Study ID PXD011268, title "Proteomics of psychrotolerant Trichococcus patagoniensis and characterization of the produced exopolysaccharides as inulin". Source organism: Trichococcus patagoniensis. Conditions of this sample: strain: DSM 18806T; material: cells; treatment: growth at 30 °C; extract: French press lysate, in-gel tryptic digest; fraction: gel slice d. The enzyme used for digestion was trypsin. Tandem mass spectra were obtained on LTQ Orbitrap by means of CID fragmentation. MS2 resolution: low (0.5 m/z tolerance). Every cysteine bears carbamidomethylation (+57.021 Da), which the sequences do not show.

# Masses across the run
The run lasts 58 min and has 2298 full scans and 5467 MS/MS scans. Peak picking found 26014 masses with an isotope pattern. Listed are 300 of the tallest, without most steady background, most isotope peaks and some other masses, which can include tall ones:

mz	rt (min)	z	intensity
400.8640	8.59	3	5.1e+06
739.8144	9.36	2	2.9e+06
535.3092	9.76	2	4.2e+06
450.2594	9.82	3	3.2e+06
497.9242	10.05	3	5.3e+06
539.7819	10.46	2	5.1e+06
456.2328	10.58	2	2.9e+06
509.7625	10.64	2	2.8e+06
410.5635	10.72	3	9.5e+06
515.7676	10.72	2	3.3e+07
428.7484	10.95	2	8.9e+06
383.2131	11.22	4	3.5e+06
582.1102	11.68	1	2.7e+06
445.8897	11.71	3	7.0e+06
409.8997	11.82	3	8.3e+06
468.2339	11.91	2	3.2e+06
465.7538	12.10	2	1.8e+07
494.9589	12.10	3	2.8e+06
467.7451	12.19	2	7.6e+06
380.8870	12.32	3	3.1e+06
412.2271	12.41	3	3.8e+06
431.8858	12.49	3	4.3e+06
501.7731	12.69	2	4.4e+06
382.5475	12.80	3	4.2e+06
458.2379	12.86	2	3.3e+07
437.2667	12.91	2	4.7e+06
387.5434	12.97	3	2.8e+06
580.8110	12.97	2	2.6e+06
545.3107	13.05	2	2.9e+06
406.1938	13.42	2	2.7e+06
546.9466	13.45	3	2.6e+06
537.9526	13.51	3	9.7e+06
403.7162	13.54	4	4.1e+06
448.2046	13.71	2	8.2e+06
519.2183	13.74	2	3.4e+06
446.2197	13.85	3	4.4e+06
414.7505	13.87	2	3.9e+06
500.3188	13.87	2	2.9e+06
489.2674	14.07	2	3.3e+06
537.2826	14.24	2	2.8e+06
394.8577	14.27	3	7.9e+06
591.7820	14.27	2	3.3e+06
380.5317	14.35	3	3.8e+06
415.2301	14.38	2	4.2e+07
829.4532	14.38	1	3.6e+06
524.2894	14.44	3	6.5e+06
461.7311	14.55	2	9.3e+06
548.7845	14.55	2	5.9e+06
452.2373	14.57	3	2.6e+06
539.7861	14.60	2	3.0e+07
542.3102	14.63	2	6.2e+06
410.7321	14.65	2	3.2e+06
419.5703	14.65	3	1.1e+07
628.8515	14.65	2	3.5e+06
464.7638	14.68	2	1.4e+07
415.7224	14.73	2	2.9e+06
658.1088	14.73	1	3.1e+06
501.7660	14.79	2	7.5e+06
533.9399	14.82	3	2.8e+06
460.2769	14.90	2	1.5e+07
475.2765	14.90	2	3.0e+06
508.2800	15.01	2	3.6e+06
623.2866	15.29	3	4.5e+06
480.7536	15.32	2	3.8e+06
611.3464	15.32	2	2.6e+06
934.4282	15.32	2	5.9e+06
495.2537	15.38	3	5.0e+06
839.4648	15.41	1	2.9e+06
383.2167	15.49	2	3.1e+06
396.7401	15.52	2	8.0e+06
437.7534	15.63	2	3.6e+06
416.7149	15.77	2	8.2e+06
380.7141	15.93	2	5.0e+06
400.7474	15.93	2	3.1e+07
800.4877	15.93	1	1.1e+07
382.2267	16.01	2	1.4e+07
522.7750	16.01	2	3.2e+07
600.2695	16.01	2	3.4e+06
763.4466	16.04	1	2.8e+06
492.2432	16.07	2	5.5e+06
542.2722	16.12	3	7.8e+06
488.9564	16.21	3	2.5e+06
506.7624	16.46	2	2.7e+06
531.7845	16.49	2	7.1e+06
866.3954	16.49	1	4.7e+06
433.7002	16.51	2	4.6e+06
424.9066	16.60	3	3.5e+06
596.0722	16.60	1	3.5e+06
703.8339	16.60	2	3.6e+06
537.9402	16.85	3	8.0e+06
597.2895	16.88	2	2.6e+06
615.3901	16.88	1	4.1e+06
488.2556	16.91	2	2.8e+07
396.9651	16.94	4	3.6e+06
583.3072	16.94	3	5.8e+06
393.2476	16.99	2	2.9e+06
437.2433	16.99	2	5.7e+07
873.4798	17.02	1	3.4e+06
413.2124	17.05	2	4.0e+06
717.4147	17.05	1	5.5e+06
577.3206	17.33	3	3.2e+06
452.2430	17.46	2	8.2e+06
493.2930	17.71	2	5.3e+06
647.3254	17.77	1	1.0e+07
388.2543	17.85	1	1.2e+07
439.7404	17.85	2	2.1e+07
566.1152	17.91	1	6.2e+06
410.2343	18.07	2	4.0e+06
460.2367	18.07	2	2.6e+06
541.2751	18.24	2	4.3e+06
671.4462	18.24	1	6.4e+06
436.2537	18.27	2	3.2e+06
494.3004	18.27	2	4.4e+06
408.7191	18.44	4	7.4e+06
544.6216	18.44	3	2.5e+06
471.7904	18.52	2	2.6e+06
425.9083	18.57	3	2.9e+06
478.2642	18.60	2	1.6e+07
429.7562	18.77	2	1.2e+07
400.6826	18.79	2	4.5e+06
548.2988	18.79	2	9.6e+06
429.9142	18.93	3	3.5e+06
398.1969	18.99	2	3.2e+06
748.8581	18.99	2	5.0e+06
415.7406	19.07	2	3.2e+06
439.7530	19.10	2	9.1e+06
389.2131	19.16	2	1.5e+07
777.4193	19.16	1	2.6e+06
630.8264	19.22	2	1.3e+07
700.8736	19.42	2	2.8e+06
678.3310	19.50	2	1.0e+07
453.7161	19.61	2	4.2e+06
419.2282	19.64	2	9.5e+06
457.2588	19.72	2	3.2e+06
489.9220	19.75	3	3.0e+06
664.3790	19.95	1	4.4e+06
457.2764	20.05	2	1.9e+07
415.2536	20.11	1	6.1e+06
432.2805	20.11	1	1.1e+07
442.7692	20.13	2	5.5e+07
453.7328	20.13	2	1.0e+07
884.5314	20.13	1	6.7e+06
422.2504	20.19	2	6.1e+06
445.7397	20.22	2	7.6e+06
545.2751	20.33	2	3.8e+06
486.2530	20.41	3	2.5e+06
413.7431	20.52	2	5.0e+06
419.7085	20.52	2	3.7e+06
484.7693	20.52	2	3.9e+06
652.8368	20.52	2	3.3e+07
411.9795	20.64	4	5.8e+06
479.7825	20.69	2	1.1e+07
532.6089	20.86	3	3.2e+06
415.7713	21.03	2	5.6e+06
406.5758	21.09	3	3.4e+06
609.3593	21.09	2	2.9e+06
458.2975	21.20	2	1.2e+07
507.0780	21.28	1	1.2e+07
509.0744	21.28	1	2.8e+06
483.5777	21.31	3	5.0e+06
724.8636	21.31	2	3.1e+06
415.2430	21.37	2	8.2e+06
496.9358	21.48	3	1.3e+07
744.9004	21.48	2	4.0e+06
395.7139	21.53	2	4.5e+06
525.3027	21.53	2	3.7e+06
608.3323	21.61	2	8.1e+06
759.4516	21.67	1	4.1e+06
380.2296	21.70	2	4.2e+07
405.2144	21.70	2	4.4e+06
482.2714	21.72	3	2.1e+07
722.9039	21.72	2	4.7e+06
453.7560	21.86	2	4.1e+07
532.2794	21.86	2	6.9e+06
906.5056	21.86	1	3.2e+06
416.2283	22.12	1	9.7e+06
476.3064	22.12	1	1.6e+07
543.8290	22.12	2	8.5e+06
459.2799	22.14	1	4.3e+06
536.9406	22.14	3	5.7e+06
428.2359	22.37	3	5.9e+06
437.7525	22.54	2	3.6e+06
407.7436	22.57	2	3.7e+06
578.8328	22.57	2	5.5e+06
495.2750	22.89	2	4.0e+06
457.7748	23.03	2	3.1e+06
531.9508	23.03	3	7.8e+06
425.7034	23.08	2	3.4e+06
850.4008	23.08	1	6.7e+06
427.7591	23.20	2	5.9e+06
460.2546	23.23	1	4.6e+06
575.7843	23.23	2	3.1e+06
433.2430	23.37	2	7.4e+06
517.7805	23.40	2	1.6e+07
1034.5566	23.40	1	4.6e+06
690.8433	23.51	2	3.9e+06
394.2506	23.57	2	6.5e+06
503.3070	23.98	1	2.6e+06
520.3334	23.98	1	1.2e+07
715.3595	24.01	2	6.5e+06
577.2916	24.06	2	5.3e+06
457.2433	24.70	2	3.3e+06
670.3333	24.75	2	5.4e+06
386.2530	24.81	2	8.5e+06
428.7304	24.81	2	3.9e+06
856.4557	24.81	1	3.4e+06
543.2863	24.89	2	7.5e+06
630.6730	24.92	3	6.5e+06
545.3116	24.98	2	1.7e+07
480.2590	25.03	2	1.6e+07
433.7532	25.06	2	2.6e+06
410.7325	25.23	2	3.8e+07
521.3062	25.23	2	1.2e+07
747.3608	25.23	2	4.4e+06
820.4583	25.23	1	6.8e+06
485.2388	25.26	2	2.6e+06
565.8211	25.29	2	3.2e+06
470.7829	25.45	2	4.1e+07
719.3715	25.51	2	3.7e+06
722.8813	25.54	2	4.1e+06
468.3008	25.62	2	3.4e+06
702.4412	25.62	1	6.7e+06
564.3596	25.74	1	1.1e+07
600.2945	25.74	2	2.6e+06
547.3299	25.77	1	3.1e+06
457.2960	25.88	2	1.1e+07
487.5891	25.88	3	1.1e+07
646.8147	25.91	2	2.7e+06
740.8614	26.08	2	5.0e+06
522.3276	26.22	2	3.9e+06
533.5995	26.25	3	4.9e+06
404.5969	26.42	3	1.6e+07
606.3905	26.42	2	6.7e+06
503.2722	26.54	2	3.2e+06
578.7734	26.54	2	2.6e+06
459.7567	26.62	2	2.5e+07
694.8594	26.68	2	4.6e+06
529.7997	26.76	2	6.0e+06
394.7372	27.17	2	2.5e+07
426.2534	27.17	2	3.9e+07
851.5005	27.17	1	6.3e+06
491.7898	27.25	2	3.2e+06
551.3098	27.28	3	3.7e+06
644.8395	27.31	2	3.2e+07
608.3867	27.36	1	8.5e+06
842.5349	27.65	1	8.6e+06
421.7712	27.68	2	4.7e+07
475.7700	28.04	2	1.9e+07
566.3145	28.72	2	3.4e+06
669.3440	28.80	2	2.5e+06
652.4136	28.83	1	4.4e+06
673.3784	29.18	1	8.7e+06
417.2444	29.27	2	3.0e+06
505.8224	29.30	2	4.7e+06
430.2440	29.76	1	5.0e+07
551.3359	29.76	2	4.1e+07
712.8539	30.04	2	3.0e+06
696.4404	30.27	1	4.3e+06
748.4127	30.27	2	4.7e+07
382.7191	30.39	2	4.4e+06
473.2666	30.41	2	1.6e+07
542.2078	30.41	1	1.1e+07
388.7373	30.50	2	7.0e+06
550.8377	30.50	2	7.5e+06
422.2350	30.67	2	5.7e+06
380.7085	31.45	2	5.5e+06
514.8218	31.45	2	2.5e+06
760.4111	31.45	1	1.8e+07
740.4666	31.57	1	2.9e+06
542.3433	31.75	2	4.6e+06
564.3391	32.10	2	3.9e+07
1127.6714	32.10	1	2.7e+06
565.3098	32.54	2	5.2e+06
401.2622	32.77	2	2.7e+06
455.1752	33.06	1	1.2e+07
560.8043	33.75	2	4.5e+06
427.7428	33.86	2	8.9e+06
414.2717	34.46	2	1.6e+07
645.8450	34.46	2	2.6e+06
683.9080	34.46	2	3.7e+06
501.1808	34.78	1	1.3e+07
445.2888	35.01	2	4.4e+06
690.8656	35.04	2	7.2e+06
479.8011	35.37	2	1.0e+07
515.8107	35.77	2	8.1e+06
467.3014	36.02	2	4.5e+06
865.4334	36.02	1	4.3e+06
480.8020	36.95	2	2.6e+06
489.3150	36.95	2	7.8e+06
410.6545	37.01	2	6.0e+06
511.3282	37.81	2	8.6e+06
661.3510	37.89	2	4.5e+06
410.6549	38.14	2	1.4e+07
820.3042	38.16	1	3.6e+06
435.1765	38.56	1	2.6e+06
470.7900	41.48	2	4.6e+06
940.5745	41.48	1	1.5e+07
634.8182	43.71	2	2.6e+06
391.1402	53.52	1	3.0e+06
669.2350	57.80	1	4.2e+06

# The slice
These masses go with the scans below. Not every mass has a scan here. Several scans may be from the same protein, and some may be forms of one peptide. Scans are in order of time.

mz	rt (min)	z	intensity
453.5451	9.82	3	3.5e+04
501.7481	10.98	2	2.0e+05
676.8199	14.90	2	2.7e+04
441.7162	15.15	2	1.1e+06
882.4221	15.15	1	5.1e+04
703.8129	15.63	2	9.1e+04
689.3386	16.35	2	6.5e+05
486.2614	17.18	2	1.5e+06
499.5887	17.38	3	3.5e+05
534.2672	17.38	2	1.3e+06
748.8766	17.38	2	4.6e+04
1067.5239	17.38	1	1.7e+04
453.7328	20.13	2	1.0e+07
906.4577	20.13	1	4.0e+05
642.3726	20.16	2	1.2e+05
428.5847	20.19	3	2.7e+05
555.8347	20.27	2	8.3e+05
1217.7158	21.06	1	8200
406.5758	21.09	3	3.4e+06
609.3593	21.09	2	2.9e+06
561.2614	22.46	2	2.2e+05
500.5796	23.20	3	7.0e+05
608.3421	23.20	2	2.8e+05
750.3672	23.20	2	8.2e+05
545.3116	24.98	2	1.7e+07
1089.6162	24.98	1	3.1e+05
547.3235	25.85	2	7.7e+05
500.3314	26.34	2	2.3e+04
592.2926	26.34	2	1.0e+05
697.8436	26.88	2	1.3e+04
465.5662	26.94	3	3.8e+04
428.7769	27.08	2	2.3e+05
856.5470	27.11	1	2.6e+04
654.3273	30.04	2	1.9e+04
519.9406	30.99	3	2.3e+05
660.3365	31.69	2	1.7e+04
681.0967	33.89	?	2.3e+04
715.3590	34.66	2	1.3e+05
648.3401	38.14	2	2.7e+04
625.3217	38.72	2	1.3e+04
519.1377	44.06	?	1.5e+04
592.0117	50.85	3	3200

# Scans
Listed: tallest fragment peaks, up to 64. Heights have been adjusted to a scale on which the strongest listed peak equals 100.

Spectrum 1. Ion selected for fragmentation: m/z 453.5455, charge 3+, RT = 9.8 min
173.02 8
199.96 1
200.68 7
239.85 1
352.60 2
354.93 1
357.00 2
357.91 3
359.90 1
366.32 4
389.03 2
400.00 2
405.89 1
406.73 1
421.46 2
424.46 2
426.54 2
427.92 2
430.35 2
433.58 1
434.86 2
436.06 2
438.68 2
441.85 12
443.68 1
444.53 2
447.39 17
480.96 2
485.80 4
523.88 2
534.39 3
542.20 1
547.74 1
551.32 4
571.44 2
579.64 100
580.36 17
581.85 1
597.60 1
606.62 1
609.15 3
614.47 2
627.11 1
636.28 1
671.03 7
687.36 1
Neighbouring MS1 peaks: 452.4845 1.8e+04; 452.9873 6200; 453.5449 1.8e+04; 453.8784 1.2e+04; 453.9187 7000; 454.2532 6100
Fragment matches:
| m/z | ion |
|---|---|
| 579.64 | y10^2 |
| 173.02 | a2 |
| 551.32 | y9^2 |
| 485.80 | y8^2 |
| 389.03 | b4 |
Candidate sequences:
1) SIGMSKSM(+15.99)AM(+15.99)QR [uncertain]
Source protein: Amino acid ABC transporter membrane protein (PAAT family) (C8U37_11457, A0A2T5IHL1), if the peptide is right

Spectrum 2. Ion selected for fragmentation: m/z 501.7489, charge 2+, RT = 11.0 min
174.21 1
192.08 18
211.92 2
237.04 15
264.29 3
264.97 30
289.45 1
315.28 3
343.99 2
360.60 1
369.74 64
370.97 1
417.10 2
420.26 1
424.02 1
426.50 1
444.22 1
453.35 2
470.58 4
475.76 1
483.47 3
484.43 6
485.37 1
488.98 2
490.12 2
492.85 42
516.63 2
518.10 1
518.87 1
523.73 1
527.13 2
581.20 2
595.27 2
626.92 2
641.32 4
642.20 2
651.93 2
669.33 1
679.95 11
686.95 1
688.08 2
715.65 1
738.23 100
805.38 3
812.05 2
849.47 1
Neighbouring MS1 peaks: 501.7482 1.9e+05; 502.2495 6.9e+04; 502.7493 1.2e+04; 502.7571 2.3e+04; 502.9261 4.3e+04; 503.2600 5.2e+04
Fragment matches:
| m/z | ion |
|---|---|
| 738.23 | y7 |
| 369.74 | y7^2 |
| 492.85 | prec-H2O^2 |
| 264.97 | b2 |
| 237.04 | a2 |
| 641.32 | y6 |
| 315.28 | y3 |
| 264.29 | y5^2 |
| 642.20 | y6 iso1 |
Candidate sequences:
1) YTPNPDAPK [secure]
Source protein: Putative membrane-anchored protein (C8U37_1138, A0A2T5III2)

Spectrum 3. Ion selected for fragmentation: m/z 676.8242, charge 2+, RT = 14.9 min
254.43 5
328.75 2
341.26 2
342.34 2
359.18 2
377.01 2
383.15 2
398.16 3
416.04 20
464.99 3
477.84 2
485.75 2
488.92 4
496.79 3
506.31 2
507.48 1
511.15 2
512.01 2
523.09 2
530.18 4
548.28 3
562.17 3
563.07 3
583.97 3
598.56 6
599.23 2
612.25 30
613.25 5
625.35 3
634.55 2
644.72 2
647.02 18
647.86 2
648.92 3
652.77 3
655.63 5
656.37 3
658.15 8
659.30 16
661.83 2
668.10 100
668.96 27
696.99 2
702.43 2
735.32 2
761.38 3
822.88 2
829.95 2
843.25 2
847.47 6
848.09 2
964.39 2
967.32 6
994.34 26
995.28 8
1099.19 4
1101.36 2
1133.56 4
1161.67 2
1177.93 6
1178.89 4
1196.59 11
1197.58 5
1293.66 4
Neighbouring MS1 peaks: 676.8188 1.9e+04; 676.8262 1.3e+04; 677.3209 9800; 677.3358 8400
Fragment matches: nothing assigned
Candidate sequences: unassigned

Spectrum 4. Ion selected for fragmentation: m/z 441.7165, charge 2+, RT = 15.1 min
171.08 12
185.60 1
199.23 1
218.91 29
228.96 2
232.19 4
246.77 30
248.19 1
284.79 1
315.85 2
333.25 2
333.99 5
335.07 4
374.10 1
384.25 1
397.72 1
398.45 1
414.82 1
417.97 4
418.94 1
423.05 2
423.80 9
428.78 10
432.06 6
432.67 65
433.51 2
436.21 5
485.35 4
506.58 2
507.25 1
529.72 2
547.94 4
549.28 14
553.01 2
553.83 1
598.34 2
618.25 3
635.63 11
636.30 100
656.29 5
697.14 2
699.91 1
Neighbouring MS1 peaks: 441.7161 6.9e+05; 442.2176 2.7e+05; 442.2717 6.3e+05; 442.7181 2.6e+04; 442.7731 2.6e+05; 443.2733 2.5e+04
Fragment matches:
| m/z | ion |
|---|---|
| 636.30 | y6 |
| 432.67 | prec-H2O^2 |
| 218.91 | a2 |
| 549.28 | y5 |
| 333.99 | b3 |
| 436.21 | y4 |
| 335.07 | y3 |
| 618.25 | y6-H2O |
| 228.96 | b2-H2O |
Candidate sequences:
1) DMSITSTK [secure]
Source protein: Pyruvate carboxylase (C8U37_10548, A0A2T5IMW3)

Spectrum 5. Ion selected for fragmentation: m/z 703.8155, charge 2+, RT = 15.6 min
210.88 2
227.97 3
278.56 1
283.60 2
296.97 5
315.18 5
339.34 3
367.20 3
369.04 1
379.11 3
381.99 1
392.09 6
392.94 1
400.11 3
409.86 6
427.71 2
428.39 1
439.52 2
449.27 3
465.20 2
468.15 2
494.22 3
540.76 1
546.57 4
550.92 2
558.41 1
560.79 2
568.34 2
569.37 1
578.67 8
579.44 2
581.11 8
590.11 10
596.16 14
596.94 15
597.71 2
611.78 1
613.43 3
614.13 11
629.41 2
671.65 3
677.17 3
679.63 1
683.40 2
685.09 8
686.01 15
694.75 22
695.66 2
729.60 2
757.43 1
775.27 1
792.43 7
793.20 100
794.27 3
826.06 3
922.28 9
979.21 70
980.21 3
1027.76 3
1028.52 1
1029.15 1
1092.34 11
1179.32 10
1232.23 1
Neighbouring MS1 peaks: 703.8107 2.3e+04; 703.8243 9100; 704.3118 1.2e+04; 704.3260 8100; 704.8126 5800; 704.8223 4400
Fragment matches:
| m/z | ion |
|---|---|
| 793.20 | y7 |
| 979.21 | y9 |
| 694.75 | prec-H2O^2 |
| 596.16 | b6-H2O |
| 1092.34 | y10 |
| 614.13 | b6 |
| 590.11 | y11^2 |
| 1179.32 | y11 |
| 922.28 | y8 |
| 581.11 | y5 |
| 315.18 | b3 |
| 296.97 | b3-H2O |
| 546.57 | y10^2 |
| 379.11 | y3 |
| 400.11 | a4 |
| 227.97 | b2 |
| 494.22 | y4 |
| 794.27 | y7 iso1 |
| 980.21 | y9 iso1 |
| 468.15 | b5-NH3 |
Candidate sequences:
1) LNSIGEPDSDGM(+15.99)R [secure]
Source protein: Pyruvate carboxylase (C8U37_10548, A0A2T5IMW3)

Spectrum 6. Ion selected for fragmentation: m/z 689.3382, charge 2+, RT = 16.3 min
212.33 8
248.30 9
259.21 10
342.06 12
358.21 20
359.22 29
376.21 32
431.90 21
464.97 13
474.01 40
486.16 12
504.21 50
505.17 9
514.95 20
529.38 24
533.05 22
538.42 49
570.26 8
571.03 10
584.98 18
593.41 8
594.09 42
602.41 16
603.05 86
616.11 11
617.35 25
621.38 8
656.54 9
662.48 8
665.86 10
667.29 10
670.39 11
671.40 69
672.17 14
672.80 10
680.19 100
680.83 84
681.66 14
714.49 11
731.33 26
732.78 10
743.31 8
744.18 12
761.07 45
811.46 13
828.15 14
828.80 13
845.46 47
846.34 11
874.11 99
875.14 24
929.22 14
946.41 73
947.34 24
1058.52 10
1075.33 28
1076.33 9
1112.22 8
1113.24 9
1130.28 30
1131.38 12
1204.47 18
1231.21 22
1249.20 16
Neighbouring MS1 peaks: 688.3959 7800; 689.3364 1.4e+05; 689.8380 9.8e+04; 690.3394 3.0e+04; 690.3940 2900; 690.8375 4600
Fragment matches:
| m/z | ion |
|---|---|
| 680.19 | prec-H2O^2 |
| 874.11 | b7 |
| 603.05 | y10^2 |
| 946.41 | y8 |
| 504.21 | y4 |
| 538.42 | y9^2 |
| 845.46 | y7 |
| 761.07 | b6 |
| 474.01 | y8^2 |
| 376.21 | y3 |
| 1130.28 | b9 |
| 1075.33 | y9 |
| 731.33 | y6 |
| 617.35 | y5 |
| 875.14 | b7 iso1 |
| 947.34 | y8 iso1 |
| 533.05 | b4 |
| 431.90 | b3 |
| 514.95 | b4-H2O |
| 1204.47 | y10 |
| 744.18 | b6-NH3 |
| 1131.38 | b9 iso1 |
| 486.16 | y4-H2O |
| 846.34 | y7 iso1 |
| 505.17 | y4 iso1 |
| 1076.33 | y9 iso1 |
Candidate sequences:
1) (+42.01)-MEETNNIKQTK [secure]
Source protein: Putative membrane-anchored protein (C8U37_1138, A0A2T5III2)

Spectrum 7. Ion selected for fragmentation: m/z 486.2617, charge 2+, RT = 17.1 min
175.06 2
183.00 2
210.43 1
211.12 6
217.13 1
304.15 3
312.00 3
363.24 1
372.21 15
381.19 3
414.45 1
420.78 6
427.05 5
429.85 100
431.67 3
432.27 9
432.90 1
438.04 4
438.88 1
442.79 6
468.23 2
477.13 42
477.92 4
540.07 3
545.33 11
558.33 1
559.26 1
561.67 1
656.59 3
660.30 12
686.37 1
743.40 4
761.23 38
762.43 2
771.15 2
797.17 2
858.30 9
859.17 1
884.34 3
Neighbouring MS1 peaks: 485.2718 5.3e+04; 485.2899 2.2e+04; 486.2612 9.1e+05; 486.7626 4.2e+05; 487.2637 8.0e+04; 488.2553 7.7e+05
Fragment matches:
| m/z | ion |
|---|---|
| 429.85 | y7^2 |
| 477.13 | prec-H2O^2 |
| 761.23 | y6 |
| 372.21 | y6-H2O^2 |
| 660.30 | y5 |
| 545.33 | y4 |
| 432.27 | y3 |
| 858.30 | y7 |
| 211.12 | b2 |
| 420.78 | y7-H2O^2 |
| 427.05 | b4 |
| 743.40 | y6-H2O |
| 540.07 | b5 |
| 381.19 | y6^2 |
| 312.00 | b3 |
| 304.15 | y2 |
| 175.06 | y1 |
| 183.00 | a2 |
| 762.43 | y6 iso1 |
| 859.17 | y7 iso1 |
Candidate sequences:
1) LPTDIQER [secure]
Source protein: Uracil phosphoribosyltransferase (upp, A0A2T5IN55)

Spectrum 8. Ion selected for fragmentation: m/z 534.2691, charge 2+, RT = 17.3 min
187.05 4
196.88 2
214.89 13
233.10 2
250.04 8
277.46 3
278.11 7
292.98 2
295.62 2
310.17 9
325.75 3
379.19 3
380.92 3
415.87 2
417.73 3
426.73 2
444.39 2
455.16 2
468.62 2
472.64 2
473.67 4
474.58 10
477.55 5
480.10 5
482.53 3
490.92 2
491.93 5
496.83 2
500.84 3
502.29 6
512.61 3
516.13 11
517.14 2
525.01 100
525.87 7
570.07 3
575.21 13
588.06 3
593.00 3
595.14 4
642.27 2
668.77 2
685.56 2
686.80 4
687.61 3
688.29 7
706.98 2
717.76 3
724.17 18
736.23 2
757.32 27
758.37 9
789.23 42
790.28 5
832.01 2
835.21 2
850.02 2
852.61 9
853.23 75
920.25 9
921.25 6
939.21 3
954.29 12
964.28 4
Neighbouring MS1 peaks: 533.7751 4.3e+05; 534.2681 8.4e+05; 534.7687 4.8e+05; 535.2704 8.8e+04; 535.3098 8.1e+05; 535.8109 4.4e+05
Fragment matches:
| m/z | ion |
|---|---|
| 525.01 | prec-H2O^2 |
| 853.23 | y7 |
| 724.17 | y6 |
| 214.89 | b2 |
| 954.29 | y8 |
| 921.25 | b8 |
| 480.10 | y4 |
| 477.55 | y8^2 |
| 187.05 | a2 |
| 595.14 | y5 |
| 570.07 | b5-H2O |
| 588.06 | b5 |
| 380.92 | y3 |
| 835.21 | y7-H2O |
| 455.16 | b4-H2O |
Candidate sequences:
1) LTEEDVYAK [secure]
Source protein: Pyruvate carboxylase (C8U37_10548, A0A2T5IMW3)

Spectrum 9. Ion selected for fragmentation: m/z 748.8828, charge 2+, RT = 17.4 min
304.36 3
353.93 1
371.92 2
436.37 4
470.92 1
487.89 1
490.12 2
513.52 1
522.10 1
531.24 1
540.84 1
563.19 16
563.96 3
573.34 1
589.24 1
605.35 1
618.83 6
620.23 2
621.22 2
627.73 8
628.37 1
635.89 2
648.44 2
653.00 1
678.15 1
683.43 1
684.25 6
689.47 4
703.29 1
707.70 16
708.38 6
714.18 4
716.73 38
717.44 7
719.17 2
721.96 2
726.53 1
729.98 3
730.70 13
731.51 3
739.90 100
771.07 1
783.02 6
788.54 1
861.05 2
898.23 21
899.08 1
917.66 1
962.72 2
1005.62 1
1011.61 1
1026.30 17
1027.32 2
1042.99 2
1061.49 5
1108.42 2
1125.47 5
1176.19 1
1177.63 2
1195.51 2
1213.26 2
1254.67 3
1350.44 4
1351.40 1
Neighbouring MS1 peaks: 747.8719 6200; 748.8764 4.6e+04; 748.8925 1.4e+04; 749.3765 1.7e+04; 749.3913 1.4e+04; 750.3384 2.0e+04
Fragment matches:
| m/z | ion |
|---|---|
| 739.90 | prec-H2O^2 |
| 898.23 | y8 |
| 1026.30 | y9 |
| 563.19 | y10^2 |
| 627.73 | y11^2 |
| 684.25 | y12^2 |
| 783.02 | y7 |
| 1061.49 | b9 |
| 1125.47 | y10 |
| 714.18 | b6 |
| 861.05 | b7 |
| 1108.42 | y10-NH3 |
| 1027.32 | y9 iso1 |
| 899.08 | y8 iso1 |
Candidate sequences:
1) EIEVKDM(+15.99)SITSTK [secure]
Source protein: Pyruvate carboxylase (C8U37_10548, A0A2T5IMW3)

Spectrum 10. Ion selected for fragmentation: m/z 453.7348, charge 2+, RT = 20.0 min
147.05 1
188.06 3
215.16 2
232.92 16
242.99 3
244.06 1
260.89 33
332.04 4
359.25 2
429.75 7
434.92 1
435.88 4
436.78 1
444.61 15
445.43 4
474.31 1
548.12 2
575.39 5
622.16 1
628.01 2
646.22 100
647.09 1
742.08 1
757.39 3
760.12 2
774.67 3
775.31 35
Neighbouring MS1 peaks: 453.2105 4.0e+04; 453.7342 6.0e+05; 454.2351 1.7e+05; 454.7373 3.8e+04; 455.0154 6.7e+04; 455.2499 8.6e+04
Fragment matches:
| m/z | ion |
|---|---|
| 646.22 | y6 |
| 775.31 | y7 |
| 260.89 | b2 |
| 232.92 | a2 |
| 444.61 | prec-H2O^2 |
| 575.39 | y5 |
| 332.04 | b3 |
| 757.39 | y7-H2O |
| 548.12 | b5 |
| 147.05 | y1 |
Candidate sequences:
1) MEATDVIK [secure]
Source protein: Large ribosomal subunit protein uL23 (rplW, A0A2T5IPA0)

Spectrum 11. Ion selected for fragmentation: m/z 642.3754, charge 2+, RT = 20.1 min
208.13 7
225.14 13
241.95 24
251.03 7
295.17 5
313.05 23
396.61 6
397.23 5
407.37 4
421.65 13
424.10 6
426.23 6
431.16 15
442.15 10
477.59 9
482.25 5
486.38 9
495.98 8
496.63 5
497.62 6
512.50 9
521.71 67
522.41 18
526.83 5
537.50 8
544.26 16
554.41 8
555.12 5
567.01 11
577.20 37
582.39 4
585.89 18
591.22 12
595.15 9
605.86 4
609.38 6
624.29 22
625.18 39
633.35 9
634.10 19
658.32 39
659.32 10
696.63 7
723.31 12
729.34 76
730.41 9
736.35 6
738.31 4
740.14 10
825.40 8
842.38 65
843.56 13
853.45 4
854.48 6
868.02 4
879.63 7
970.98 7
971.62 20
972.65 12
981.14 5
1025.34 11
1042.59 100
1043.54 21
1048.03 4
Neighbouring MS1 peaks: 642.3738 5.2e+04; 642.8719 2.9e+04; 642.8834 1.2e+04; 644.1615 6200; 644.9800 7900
Fragment matches:
| m/z | ion |
|---|---|
| 1042.59 | y9 |
| 729.34 | y6 |
| 521.71 | y9^2 |
| 842.38 | y7 |
| 658.32 | y5 |
| 241.95 | b2 |
| 313.05 | b3 |
| 1043.54 | y9 iso1 |
| 585.89 | y10^2 |
| 544.26 | y4 |
| 431.16 | y3 |
| 421.65 | y7^2 |
| 225.14 | b2-NH3 |
| 843.56 | y7 iso1 |
| 723.31 | b7-NH3 |
| 659.32 | y5 iso1 |
| 442.15 | b4 |
| 486.38 | y8^2 |
| 633.35 | prec-H2O^2 |
| 730.41 | y6 iso1 |
| 609.38 | b6-NH3 |
| 424.10 | b4-H2O |
| 295.17 | b3-H2O |
| 555.12 | b5 |
| 853.45 | b8 |
Candidate sequences:
1) LQAELANIQKR [secure]
Source protein: Protein GrpE (grpE, A0A2T5ILN4)

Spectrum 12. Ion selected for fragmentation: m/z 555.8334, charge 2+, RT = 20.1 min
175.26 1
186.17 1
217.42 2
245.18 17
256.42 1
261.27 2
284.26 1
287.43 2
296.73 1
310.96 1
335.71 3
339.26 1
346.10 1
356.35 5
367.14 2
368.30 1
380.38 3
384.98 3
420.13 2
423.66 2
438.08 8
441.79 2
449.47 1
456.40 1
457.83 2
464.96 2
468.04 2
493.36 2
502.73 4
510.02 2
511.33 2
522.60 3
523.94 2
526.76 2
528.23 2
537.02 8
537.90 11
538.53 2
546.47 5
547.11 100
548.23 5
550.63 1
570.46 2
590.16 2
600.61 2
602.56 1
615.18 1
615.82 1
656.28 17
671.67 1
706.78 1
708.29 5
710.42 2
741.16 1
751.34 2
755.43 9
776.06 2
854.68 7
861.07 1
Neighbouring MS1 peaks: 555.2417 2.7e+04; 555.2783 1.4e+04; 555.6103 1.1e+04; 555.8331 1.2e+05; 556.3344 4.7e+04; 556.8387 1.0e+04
Fragment matches:
| m/z | ion |
|---|---|
| 547.11 | prec-H2O^2 |
| 656.28 | y6 |
| 755.43 | y7 |
| 854.68 | y8 |
| 356.35 | b3 |
Candidate sequences:
1) QKVVPGDVLR [probable]
Source protein: 3-hydroxyacyl-[acyl-carrier-protein] dehydratase FabZ (fabZ, A0A2T5IKF2)

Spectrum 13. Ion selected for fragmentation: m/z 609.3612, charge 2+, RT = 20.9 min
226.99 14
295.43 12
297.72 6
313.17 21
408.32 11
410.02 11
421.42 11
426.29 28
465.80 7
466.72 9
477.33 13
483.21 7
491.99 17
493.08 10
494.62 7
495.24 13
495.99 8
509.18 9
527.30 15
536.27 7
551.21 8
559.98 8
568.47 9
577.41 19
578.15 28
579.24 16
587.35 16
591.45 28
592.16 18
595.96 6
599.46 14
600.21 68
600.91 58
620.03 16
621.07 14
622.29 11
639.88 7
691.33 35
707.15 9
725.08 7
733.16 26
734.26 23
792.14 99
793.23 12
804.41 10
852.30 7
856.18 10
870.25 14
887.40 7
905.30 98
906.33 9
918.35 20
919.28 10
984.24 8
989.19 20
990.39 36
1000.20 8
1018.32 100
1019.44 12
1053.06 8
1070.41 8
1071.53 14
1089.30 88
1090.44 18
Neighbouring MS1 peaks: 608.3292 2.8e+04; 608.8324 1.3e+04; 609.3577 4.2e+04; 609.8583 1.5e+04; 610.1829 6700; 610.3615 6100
Fragment matches:
| m/z | ion |
|---|---|
| 1018.32 | y9 |
| 792.14 | y7 |
| 905.30 | y8 |
| 1089.30 | y10 |
| 600.21 | prec-H2O^2 |
| 691.33 | y6 |
| 426.29 | b4 |
| 578.15 | y5 |
| 313.17 | b3 |
| 1090.44 | y10 iso1 |
| 527.30 | b5 |
| 870.25 | b8 |
| 1071.53 | b10 |
| 1019.44 | y9 iso1 |
| 793.23 | y7 iso1 |
| 509.18 | b5-H2O |
| 906.33 | y8 iso1 |
| 984.24 | b9 |
| 559.98 | y5-H2O |
| 887.40 | y8-H2O |
| 852.30 | b8-H2O |
Candidate sequences:
1) KAIITLTENSK [secure]
Source protein: Large ribosomal subunit protein uL23 (rplW, A0A2T5IPA0)

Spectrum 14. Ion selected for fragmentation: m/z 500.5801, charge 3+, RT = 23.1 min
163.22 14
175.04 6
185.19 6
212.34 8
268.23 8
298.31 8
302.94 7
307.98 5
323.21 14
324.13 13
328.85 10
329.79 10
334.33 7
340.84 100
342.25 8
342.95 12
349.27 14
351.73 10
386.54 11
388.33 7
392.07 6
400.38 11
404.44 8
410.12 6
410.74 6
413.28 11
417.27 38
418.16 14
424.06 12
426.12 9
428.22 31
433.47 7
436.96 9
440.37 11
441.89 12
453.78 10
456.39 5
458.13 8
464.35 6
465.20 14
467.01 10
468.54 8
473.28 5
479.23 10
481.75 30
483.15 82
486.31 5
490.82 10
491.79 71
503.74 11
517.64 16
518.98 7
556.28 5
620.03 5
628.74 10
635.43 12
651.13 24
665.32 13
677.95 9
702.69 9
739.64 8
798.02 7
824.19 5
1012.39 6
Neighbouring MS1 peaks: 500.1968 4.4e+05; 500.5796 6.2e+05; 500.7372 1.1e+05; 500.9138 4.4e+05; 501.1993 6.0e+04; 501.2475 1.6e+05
Fragment matches:
| m/z | ion |
|---|---|
| 491.79 | y8^2 |
| 651.13 | y11^2 |
| 635.43 | y5 |
| 342.95 | b7-H2O^2 |
| 351.73 | b7^2 |
| 433.47 | b8^2 |
| 1012.39 | b9 |
| 456.39 | y7^2 |
Candidate sequences:
1) VVGDM(+15.99)ALYM(+15.99)VQNK [secure]
Source protein: Pyruvate carboxylase (C8U37_10548, A0A2T5IMW3)

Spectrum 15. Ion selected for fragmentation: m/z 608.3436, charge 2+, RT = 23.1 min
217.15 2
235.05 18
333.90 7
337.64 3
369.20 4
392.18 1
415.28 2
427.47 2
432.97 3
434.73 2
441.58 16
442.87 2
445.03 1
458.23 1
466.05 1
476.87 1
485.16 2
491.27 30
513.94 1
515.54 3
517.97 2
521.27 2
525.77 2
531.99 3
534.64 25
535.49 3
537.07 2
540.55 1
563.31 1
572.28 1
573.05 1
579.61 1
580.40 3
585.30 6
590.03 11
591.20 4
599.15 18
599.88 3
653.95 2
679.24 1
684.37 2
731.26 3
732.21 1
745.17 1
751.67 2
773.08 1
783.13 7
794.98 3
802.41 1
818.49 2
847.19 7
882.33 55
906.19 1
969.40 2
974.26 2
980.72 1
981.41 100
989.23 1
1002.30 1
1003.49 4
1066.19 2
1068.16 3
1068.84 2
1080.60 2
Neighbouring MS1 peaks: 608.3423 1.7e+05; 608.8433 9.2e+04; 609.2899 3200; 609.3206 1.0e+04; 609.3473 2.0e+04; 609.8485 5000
Fragment matches:
| m/z | ion |
|---|---|
| 981.41 | b9 |
| 882.33 | b8 |
| 491.27 | b9^2 |
| 534.64 | b10^2 |
| 235.05 | y2 |
| 599.15 | prec-H2O^2 |
| 441.58 | b8^2 |
| 847.19 | y8 |
| 333.90 | y3 |
| 783.13 | b7 |
| 369.20 | b3 |
| 1003.49 | y9 |
| 531.99 | y5 |
| 432.97 | y4 |
| 537.07 | b5 |
| 684.37 | b6 |
Candidate sequences:
1) VLRPAM(+15.99)VVVSE [secure]
Source protein: Protein GrpE (grpE, A0A2T5ILN4)

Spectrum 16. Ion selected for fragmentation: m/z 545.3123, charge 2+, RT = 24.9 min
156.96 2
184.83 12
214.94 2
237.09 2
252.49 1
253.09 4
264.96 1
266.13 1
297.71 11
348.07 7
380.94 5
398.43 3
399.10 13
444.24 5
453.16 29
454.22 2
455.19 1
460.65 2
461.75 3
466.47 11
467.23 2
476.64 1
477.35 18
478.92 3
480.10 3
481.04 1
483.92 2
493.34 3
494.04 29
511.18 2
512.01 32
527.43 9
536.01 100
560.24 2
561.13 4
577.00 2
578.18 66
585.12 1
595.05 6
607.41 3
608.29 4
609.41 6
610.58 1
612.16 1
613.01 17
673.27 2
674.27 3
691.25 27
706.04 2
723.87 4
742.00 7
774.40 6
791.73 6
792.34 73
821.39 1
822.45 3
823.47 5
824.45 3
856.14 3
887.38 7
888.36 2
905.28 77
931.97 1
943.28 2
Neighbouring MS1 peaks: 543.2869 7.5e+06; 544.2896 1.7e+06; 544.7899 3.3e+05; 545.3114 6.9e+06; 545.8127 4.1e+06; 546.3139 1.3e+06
Relative to scan 13, the neutral mass is about 128.10 Da lighter. Recurring here: scan 13's y5, y6, y7 and y8. Shifted by that mass: that scan's b3 to 184.83 (b2 here), b5 to 399.10 (b4 here), b9 to 856.14 (b8 here), b10 to 943.28 (b9 here).
Fragment matches:
| m/z | ion |
|---|---|
| 536.01 | prec-H2O^2 |
| 905.28 | y8 |
| 792.34 | y7 |
| 578.18 | y5 |
| 512.01 | b5 |
| 494.04 | b5-H2O |
| 453.16 | y8^2 |
| 691.25 | y6 |
| 477.35 | y4 |
| 613.01 | b6 |
| 399.10 | b4 |
| 184.83 | b2 |
| 887.38 | y8-H2O |
| 348.07 | y3 |
| 774.40 | y7-H2O |
| 561.13 | y5-NH3 |
| 856.14 | b8 |
| 674.27 | y6-NH3 |
| 673.27 | y6-H2O |
| 943.28 | b9 |
| 156.96 | a2 |
Candidate sequences:
1) AIITLTENSK [secure]
Source protein: Large ribosomal subunit protein uL23 (rplW, A0A2T5IPA0)

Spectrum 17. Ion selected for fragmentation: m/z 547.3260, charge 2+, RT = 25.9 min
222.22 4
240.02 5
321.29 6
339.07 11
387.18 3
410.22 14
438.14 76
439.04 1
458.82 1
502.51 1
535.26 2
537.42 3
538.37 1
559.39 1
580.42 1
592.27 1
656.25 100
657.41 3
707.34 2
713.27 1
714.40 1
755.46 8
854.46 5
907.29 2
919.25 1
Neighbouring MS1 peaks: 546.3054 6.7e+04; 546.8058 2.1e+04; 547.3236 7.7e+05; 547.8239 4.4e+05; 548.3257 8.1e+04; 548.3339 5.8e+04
Against scan 12, this peptide measures about 17.01 Da lighter. The peaks in common include scan 12's y6, y7 and y8. Moved by the same mass: scan 12's b3 to 339.07.
Fragment matches:
| m/z | ion |
|---|---|
| 656.25 | y6 |
| 438.14 | b4 |
| 410.22 | a4 |
| 339.07 | b3 |
| 755.46 | y7 |
| 321.29 | b3-H2O |
| 854.46 | y8 |
| 240.02 | b2 |
| 222.22 | b2-H2O |
| 657.41 | y6 iso1 |
| 387.18 | y3 |
| 535.26 | b5 |
| 707.34 | b7 |
| 592.27 | b6 |
| 439.04 | b4 iso1 |
Candidate sequences:
1) (-17.03)-QKVVPGDVLR [secure]
Source protein: 3-hydroxyacyl-[acyl-carrier-protein] dehydratase FabZ (fabZ, A0A2T5IKF2)

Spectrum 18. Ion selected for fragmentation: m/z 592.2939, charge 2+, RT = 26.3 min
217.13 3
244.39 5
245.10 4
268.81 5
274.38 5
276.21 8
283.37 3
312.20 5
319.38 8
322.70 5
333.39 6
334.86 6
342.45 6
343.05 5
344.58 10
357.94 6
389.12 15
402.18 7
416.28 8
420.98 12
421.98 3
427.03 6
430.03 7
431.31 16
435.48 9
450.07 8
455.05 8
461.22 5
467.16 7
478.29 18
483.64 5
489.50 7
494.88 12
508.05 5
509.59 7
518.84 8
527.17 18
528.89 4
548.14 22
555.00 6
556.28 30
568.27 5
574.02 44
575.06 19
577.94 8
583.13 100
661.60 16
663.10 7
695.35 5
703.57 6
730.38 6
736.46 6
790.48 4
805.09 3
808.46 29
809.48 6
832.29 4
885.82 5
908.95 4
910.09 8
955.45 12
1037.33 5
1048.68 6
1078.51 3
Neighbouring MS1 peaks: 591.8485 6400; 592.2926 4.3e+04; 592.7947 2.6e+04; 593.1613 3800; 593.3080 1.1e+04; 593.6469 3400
Fragment matches:
| m/z | ion |
|---|---|
| 583.13 | prec-H2O^2 |
| 808.46 | y7 |
| 478.29 | y8^2 |
| 661.60 | y6 |
| 955.45 | y8 |
| 274.38 | y2 |
| 695.35 | b6 |
| 790.48 | y7-H2O |
Candidate sequences:
1) DLM(+15.99)FTANTVR [favoured]
Source protein: Amino acid ABC transporter membrane protein (PAAT family) (C8U37_11457, A0A2T5IHL1), if the peptide is right

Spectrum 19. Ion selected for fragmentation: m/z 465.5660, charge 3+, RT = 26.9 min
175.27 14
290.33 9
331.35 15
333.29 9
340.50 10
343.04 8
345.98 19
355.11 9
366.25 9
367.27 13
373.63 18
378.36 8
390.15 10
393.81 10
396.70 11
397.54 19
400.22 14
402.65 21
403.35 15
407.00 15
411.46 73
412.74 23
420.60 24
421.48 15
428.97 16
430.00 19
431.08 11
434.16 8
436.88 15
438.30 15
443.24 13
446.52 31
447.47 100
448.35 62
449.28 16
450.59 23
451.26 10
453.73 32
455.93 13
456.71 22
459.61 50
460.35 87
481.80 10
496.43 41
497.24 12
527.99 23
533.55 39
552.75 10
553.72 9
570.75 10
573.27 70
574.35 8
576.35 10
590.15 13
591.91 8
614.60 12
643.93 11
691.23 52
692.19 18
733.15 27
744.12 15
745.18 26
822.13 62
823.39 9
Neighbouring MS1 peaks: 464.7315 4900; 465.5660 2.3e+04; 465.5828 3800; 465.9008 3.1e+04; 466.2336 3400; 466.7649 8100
Fragment matches:
| m/z | ion |
|---|---|
| 460.35 | y4 |
| 411.46 | b6^2 |
| 573.27 | y5 |
| 822.13 | b6 |
| 691.23 | b5 |
| 459.61 | prec-H2O^3 |
| 496.43 | b8^2 |
| 692.19 | b5 iso1 |
| 400.22 | b3 |
| 574.35 | y5 iso1 |
| 434.16 | y7^2 |
Candidate sequences:
1) RNEQYMLGLDR [secure]
Source protein: Putative membrane-anchored protein (C8U37_1138, A0A2T5III2)

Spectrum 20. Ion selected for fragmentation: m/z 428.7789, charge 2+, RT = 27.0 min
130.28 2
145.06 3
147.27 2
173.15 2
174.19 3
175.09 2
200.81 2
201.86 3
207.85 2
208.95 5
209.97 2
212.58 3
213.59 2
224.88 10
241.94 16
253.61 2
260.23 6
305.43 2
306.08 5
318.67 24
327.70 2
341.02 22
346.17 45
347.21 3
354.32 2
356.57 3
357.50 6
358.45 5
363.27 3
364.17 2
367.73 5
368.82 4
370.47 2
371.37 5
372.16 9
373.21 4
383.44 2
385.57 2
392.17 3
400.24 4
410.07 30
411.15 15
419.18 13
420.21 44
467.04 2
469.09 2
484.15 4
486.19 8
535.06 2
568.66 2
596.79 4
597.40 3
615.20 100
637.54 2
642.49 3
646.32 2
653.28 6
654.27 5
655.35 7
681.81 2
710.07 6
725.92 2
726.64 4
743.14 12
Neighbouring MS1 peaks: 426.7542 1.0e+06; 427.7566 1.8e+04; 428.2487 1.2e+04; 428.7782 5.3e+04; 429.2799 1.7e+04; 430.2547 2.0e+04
Fragment matches:
| m/z | ion |
|---|---|
| 615.20 | y5 |
| 241.94 | b2 |
| 743.14 | y6 |
| 224.88 | b2-NH3 |
| 372.16 | y6^2 |
| 486.19 | y4 |
| 484.15 | b4 |
Candidate sequences:
1) LQEIILK [secure]
Source protein: Pyruvate carboxylase (C8U37_10548, A0A2T5IMW3)

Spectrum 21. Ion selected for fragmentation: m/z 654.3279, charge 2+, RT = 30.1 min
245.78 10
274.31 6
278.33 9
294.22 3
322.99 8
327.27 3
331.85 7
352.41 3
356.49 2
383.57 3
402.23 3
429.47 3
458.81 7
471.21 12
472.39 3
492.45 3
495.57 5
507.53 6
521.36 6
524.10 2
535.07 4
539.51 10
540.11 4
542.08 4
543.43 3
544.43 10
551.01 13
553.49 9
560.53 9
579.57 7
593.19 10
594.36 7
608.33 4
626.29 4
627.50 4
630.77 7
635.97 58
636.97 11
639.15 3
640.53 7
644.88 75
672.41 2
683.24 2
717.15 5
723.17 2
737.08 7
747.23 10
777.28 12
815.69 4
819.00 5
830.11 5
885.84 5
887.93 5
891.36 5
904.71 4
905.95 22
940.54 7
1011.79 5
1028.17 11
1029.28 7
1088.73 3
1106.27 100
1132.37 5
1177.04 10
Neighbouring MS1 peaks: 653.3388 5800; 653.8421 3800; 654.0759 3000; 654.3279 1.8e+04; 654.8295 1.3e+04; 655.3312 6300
Fragment matches: nothing assigned
Candidate sequences: unassigned

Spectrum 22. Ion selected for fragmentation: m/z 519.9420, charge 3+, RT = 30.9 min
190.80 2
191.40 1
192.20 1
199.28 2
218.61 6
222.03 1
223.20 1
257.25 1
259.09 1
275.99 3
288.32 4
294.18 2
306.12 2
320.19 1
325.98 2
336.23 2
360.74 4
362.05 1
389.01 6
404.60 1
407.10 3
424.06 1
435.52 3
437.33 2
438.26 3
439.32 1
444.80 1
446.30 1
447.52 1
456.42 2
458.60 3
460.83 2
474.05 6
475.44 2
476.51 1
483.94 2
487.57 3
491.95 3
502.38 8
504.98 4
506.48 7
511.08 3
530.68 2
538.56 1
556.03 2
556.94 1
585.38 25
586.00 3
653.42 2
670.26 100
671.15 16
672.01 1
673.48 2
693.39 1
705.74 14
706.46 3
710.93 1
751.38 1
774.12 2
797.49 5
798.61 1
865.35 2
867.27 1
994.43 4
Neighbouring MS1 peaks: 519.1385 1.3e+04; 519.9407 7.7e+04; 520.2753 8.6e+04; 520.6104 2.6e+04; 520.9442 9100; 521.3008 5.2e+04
Fragment matches:
| m/z | ion |
|---|---|
| 670.26 | y13^2 |
| 585.38 | y11^2 |
| 705.74 | y14^2 |
| 389.01 | b4 |
| 275.99 | b3 |
| 475.44 | y9^2 |
Candidate sequences:
1) FAGIGYGQAFVGDKK [secure]
Source protein: 3-hydroxyacyl-[acyl-carrier-protein] dehydratase FabZ (fabZ, A0A2T5IKF2)

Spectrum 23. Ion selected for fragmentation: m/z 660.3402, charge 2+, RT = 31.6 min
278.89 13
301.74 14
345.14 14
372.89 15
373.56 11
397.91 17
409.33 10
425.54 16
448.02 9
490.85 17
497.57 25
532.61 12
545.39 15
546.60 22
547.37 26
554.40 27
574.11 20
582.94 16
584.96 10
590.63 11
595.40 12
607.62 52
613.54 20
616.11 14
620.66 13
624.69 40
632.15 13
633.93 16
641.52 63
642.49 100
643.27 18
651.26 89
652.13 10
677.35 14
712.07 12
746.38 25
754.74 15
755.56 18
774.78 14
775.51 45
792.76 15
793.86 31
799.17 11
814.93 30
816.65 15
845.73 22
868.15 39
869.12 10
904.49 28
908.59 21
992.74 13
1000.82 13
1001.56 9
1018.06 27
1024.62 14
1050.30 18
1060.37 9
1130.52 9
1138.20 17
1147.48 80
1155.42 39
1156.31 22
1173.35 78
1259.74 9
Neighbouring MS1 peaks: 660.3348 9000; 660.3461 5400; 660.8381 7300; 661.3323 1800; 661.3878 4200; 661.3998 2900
Fragment matches:
| m/z | ion |
|---|---|
| 651.26 | prec-H2O^2 |
| 1147.48 | y10 |
| 1173.35 | b11 |
| 775.51 | y7 |
| 624.69 | y11^2 |
| 1155.42 | b11-H2O |
| 904.49 | y8 |
| 547.37 | y5 |
| 1156.31 | b11-H2O iso1 |
| 545.39 | b5 |
| 1060.37 | b10 |
| 1130.52 | y10-NH3 |
Candidate sequences:
1) ATENEDLSSLIK [secure]
Source protein: ATP synthase subunit alpha (atpA, A0A2T5IN56)

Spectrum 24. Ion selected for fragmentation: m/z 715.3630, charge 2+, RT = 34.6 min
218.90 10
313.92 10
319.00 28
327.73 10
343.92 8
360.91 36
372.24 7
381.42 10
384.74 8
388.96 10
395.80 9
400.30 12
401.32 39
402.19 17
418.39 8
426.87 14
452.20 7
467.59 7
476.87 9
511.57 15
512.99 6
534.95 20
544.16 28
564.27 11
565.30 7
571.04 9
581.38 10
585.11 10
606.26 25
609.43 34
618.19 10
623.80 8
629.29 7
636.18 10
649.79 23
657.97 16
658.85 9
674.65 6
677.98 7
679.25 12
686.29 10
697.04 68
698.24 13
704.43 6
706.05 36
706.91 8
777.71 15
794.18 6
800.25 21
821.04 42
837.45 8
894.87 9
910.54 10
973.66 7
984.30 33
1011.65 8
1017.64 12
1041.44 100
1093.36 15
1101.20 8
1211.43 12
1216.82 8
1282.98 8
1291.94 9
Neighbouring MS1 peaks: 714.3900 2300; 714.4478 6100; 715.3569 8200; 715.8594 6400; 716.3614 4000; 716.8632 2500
Fragment matches:
| m/z | ion |
|---|---|
| 1041.44 | y10 |
| 821.04 | y8 |
| 706.05 | prec-H2O^2 |
| 609.43 | b6 |
| 984.30 | y9 |
| 319.00 | y3 |
| 606.26 | y12^2 |
| 1093.36 | b11-H2O |
| 1211.43 | y12 |
| 618.19 | y6-H2O |
| 218.90 | b2 |
| 636.18 | y6 |
| 388.96 | b4 |
| 794.18 | b8 |
Candidate sequences:
1) FAGIGYGQAFVGDK [secure]
Source protein: 3-hydroxyacyl-[acyl-carrier-protein] dehydratase FabZ (fabZ, A0A2T5IKF2)

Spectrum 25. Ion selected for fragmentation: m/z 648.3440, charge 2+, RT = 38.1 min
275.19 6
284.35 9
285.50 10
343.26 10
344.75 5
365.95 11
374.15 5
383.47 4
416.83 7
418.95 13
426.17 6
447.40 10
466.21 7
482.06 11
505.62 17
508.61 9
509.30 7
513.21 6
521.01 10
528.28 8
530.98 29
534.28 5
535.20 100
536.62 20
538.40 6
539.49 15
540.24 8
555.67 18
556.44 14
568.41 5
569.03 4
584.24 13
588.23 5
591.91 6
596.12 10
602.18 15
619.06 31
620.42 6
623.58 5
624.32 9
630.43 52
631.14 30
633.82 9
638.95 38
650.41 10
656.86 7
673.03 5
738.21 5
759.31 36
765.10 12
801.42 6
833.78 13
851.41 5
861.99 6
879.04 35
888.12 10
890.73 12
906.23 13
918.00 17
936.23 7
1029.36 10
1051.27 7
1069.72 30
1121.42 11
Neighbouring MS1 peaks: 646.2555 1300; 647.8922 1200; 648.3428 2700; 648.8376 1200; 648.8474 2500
Fragment matches:
| m/z | ion |
|---|---|
| 535.20 | y9^2 |
| 638.95 | prec-H2O^2 |
| 759.31 | y7 |
| 879.04 | b7 |
| 530.98 | y5 |
| 906.23 | y8 |
| 765.10 | b6 |
| 1121.42 | b10 |
| 936.23 | b8 |
| 1051.27 | y9-H2O |
| 509.30 | a4 |
| 591.91 | y10^2 |
Candidate sequences:
1) ILYFDLNGQGR [secure]
Source protein: Pyruvate carboxylase (C8U37_10548, A0A2T5IMW3)

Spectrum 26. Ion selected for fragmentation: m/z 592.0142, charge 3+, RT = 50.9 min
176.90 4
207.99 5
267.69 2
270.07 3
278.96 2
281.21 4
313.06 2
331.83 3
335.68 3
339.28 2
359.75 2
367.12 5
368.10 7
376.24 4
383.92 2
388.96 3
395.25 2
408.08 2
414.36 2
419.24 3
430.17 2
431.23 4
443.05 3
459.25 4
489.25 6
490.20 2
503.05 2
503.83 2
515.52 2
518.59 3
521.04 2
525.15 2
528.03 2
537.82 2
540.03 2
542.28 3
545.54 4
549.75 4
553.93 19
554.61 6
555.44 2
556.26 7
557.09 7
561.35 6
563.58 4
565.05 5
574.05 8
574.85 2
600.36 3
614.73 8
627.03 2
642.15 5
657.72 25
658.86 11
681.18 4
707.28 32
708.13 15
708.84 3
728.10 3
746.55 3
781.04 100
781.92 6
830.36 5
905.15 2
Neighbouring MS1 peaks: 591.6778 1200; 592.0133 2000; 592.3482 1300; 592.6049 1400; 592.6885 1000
Fragment matches: nothing assigned
Candidate sequences: no reliable match

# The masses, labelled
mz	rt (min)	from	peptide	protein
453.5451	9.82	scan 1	SIGMSKSM(+15.99)AM(+15.99)QR (uncertain)	Amino acid ABC transporter membrane protein (PAAT family) (A0A2T5IHL1), if the peptide is right
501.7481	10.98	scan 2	YTPNPDAPK	Putative membrane-anchored protein (A0A2T5III2)
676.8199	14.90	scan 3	unknown	-
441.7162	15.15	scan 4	DMSITSTK	Pyruvate carboxylase (A0A2T5IMW3)
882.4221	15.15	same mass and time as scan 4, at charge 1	DMSITSTK	Pyruvate carboxylase (A0A2T5IMW3)
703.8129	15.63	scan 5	LNSIGEPDSDGM(+15.99)R	Pyruvate carboxylase (A0A2T5IMW3)
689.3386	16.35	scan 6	(+42.01)-MEETNNIKQTK	Putative membrane-anchored protein (A0A2T5III2)
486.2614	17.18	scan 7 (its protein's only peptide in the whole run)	LPTDIQER	upp (rests on one peptide)
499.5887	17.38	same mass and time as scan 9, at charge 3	EIEVKDM(+15.99)SITSTK	Pyruvate carboxylase (A0A2T5IMW3)
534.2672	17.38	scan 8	LTEEDVYAK	Pyruvate carboxylase (A0A2T5IMW3)
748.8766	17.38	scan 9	EIEVKDM(+15.99)SITSTK	Pyruvate carboxylase (A0A2T5IMW3)
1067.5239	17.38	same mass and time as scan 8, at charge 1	LTEEDVYAK	Pyruvate carboxylase (A0A2T5IMW3)
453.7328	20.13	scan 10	MEATDVIK	rplW
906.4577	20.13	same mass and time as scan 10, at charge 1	MEATDVIK	rplW
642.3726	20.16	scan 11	LQAELANIQKR	grpE
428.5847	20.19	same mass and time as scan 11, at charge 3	LQAELANIQKR	grpE
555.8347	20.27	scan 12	QKVVPGDVLR	fabZ
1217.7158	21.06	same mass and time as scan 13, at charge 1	KAIITLTENSK	rplW
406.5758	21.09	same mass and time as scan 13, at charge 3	KAIITLTENSK	rplW
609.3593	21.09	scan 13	KAIITLTENSK	rplW
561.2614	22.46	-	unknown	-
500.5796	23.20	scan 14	VVGDM(+15.99)ALYM(+15.99)VQNK	Pyruvate carboxylase (A0A2T5IMW3)
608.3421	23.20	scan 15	VLRPAM(+15.99)VVVSE	grpE
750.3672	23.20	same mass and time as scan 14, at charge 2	VVGDM(+15.99)ALYM(+15.99)VQNK	Pyruvate carboxylase (A0A2T5IMW3)
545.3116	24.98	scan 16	AIITLTENSK	rplW
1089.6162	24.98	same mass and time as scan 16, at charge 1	AIITLTENSK	rplW
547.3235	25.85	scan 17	(-17.03)-QKVVPGDVLR	fabZ
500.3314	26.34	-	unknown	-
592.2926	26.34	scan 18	DLM(+15.99)FTANTVR (uncertain)	Amino acid ABC transporter membrane protein (PAAT family) (A0A2T5IHL1), if the peptide is right
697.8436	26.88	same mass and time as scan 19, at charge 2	RNEQYMLGLDR	Putative membrane-anchored protein (A0A2T5III2)
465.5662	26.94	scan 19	RNEQYMLGLDR	Putative membrane-anchored protein (A0A2T5III2)
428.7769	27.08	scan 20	LQEIILK	Pyruvate carboxylase (A0A2T5IMW3)
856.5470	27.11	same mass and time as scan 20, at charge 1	LQEIILK	Pyruvate carboxylase (A0A2T5IMW3)
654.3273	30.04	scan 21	unknown	-
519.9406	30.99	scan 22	FAGIGYGQAFVGDKK	fabZ
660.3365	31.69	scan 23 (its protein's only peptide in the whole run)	ATENEDLSSLIK	atpA (rests on one peptide)
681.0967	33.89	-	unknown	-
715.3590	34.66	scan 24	FAGIGYGQAFVGDK	fabZ
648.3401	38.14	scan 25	ILYFDLNGQGR	Pyruvate carboxylase (A0A2T5IMW3)
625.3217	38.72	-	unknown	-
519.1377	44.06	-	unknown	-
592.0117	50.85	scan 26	unknown	-

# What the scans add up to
- Scans 2, 6 and 19: 3 peptides of Putative membrane-anchored protein (C8U37_1138, A0A2T5III2). These scans cover residues 1-11, 24-34 and 152-160 of its 228 residues.
- Scans 4, 5, 8, 9, 14, 20 and 25: 7 peptides of Pyruvate carboxylase (C8U37_10548, A0A2T5IMW3). These scans cover residues 876-897, 926-932 and 1025-1061 of its 1143 residues.
- Scans 10, 13 and 16: 3 peptides of Large ribosomal subunit protein uL23 (rplW, A0A2T5IPA0). These scans cover residues 1-8 and 77-87 of its 94 residues.
- Scans 11 and 15: 2 peptides of Protein GrpE (grpE, A0A2T5ILN4). These scans cover residues 49-59 and 168-178 of its 178 residues.
- Scans 12, 17, 22 and 24: 3 peptides of 3-hydroxyacyl-[acyl-carrier-protein] dehydratase FabZ (fabZ, A0A2T5IKF2). These scans cover residues 97-106 and 117-131 of its 143 residues.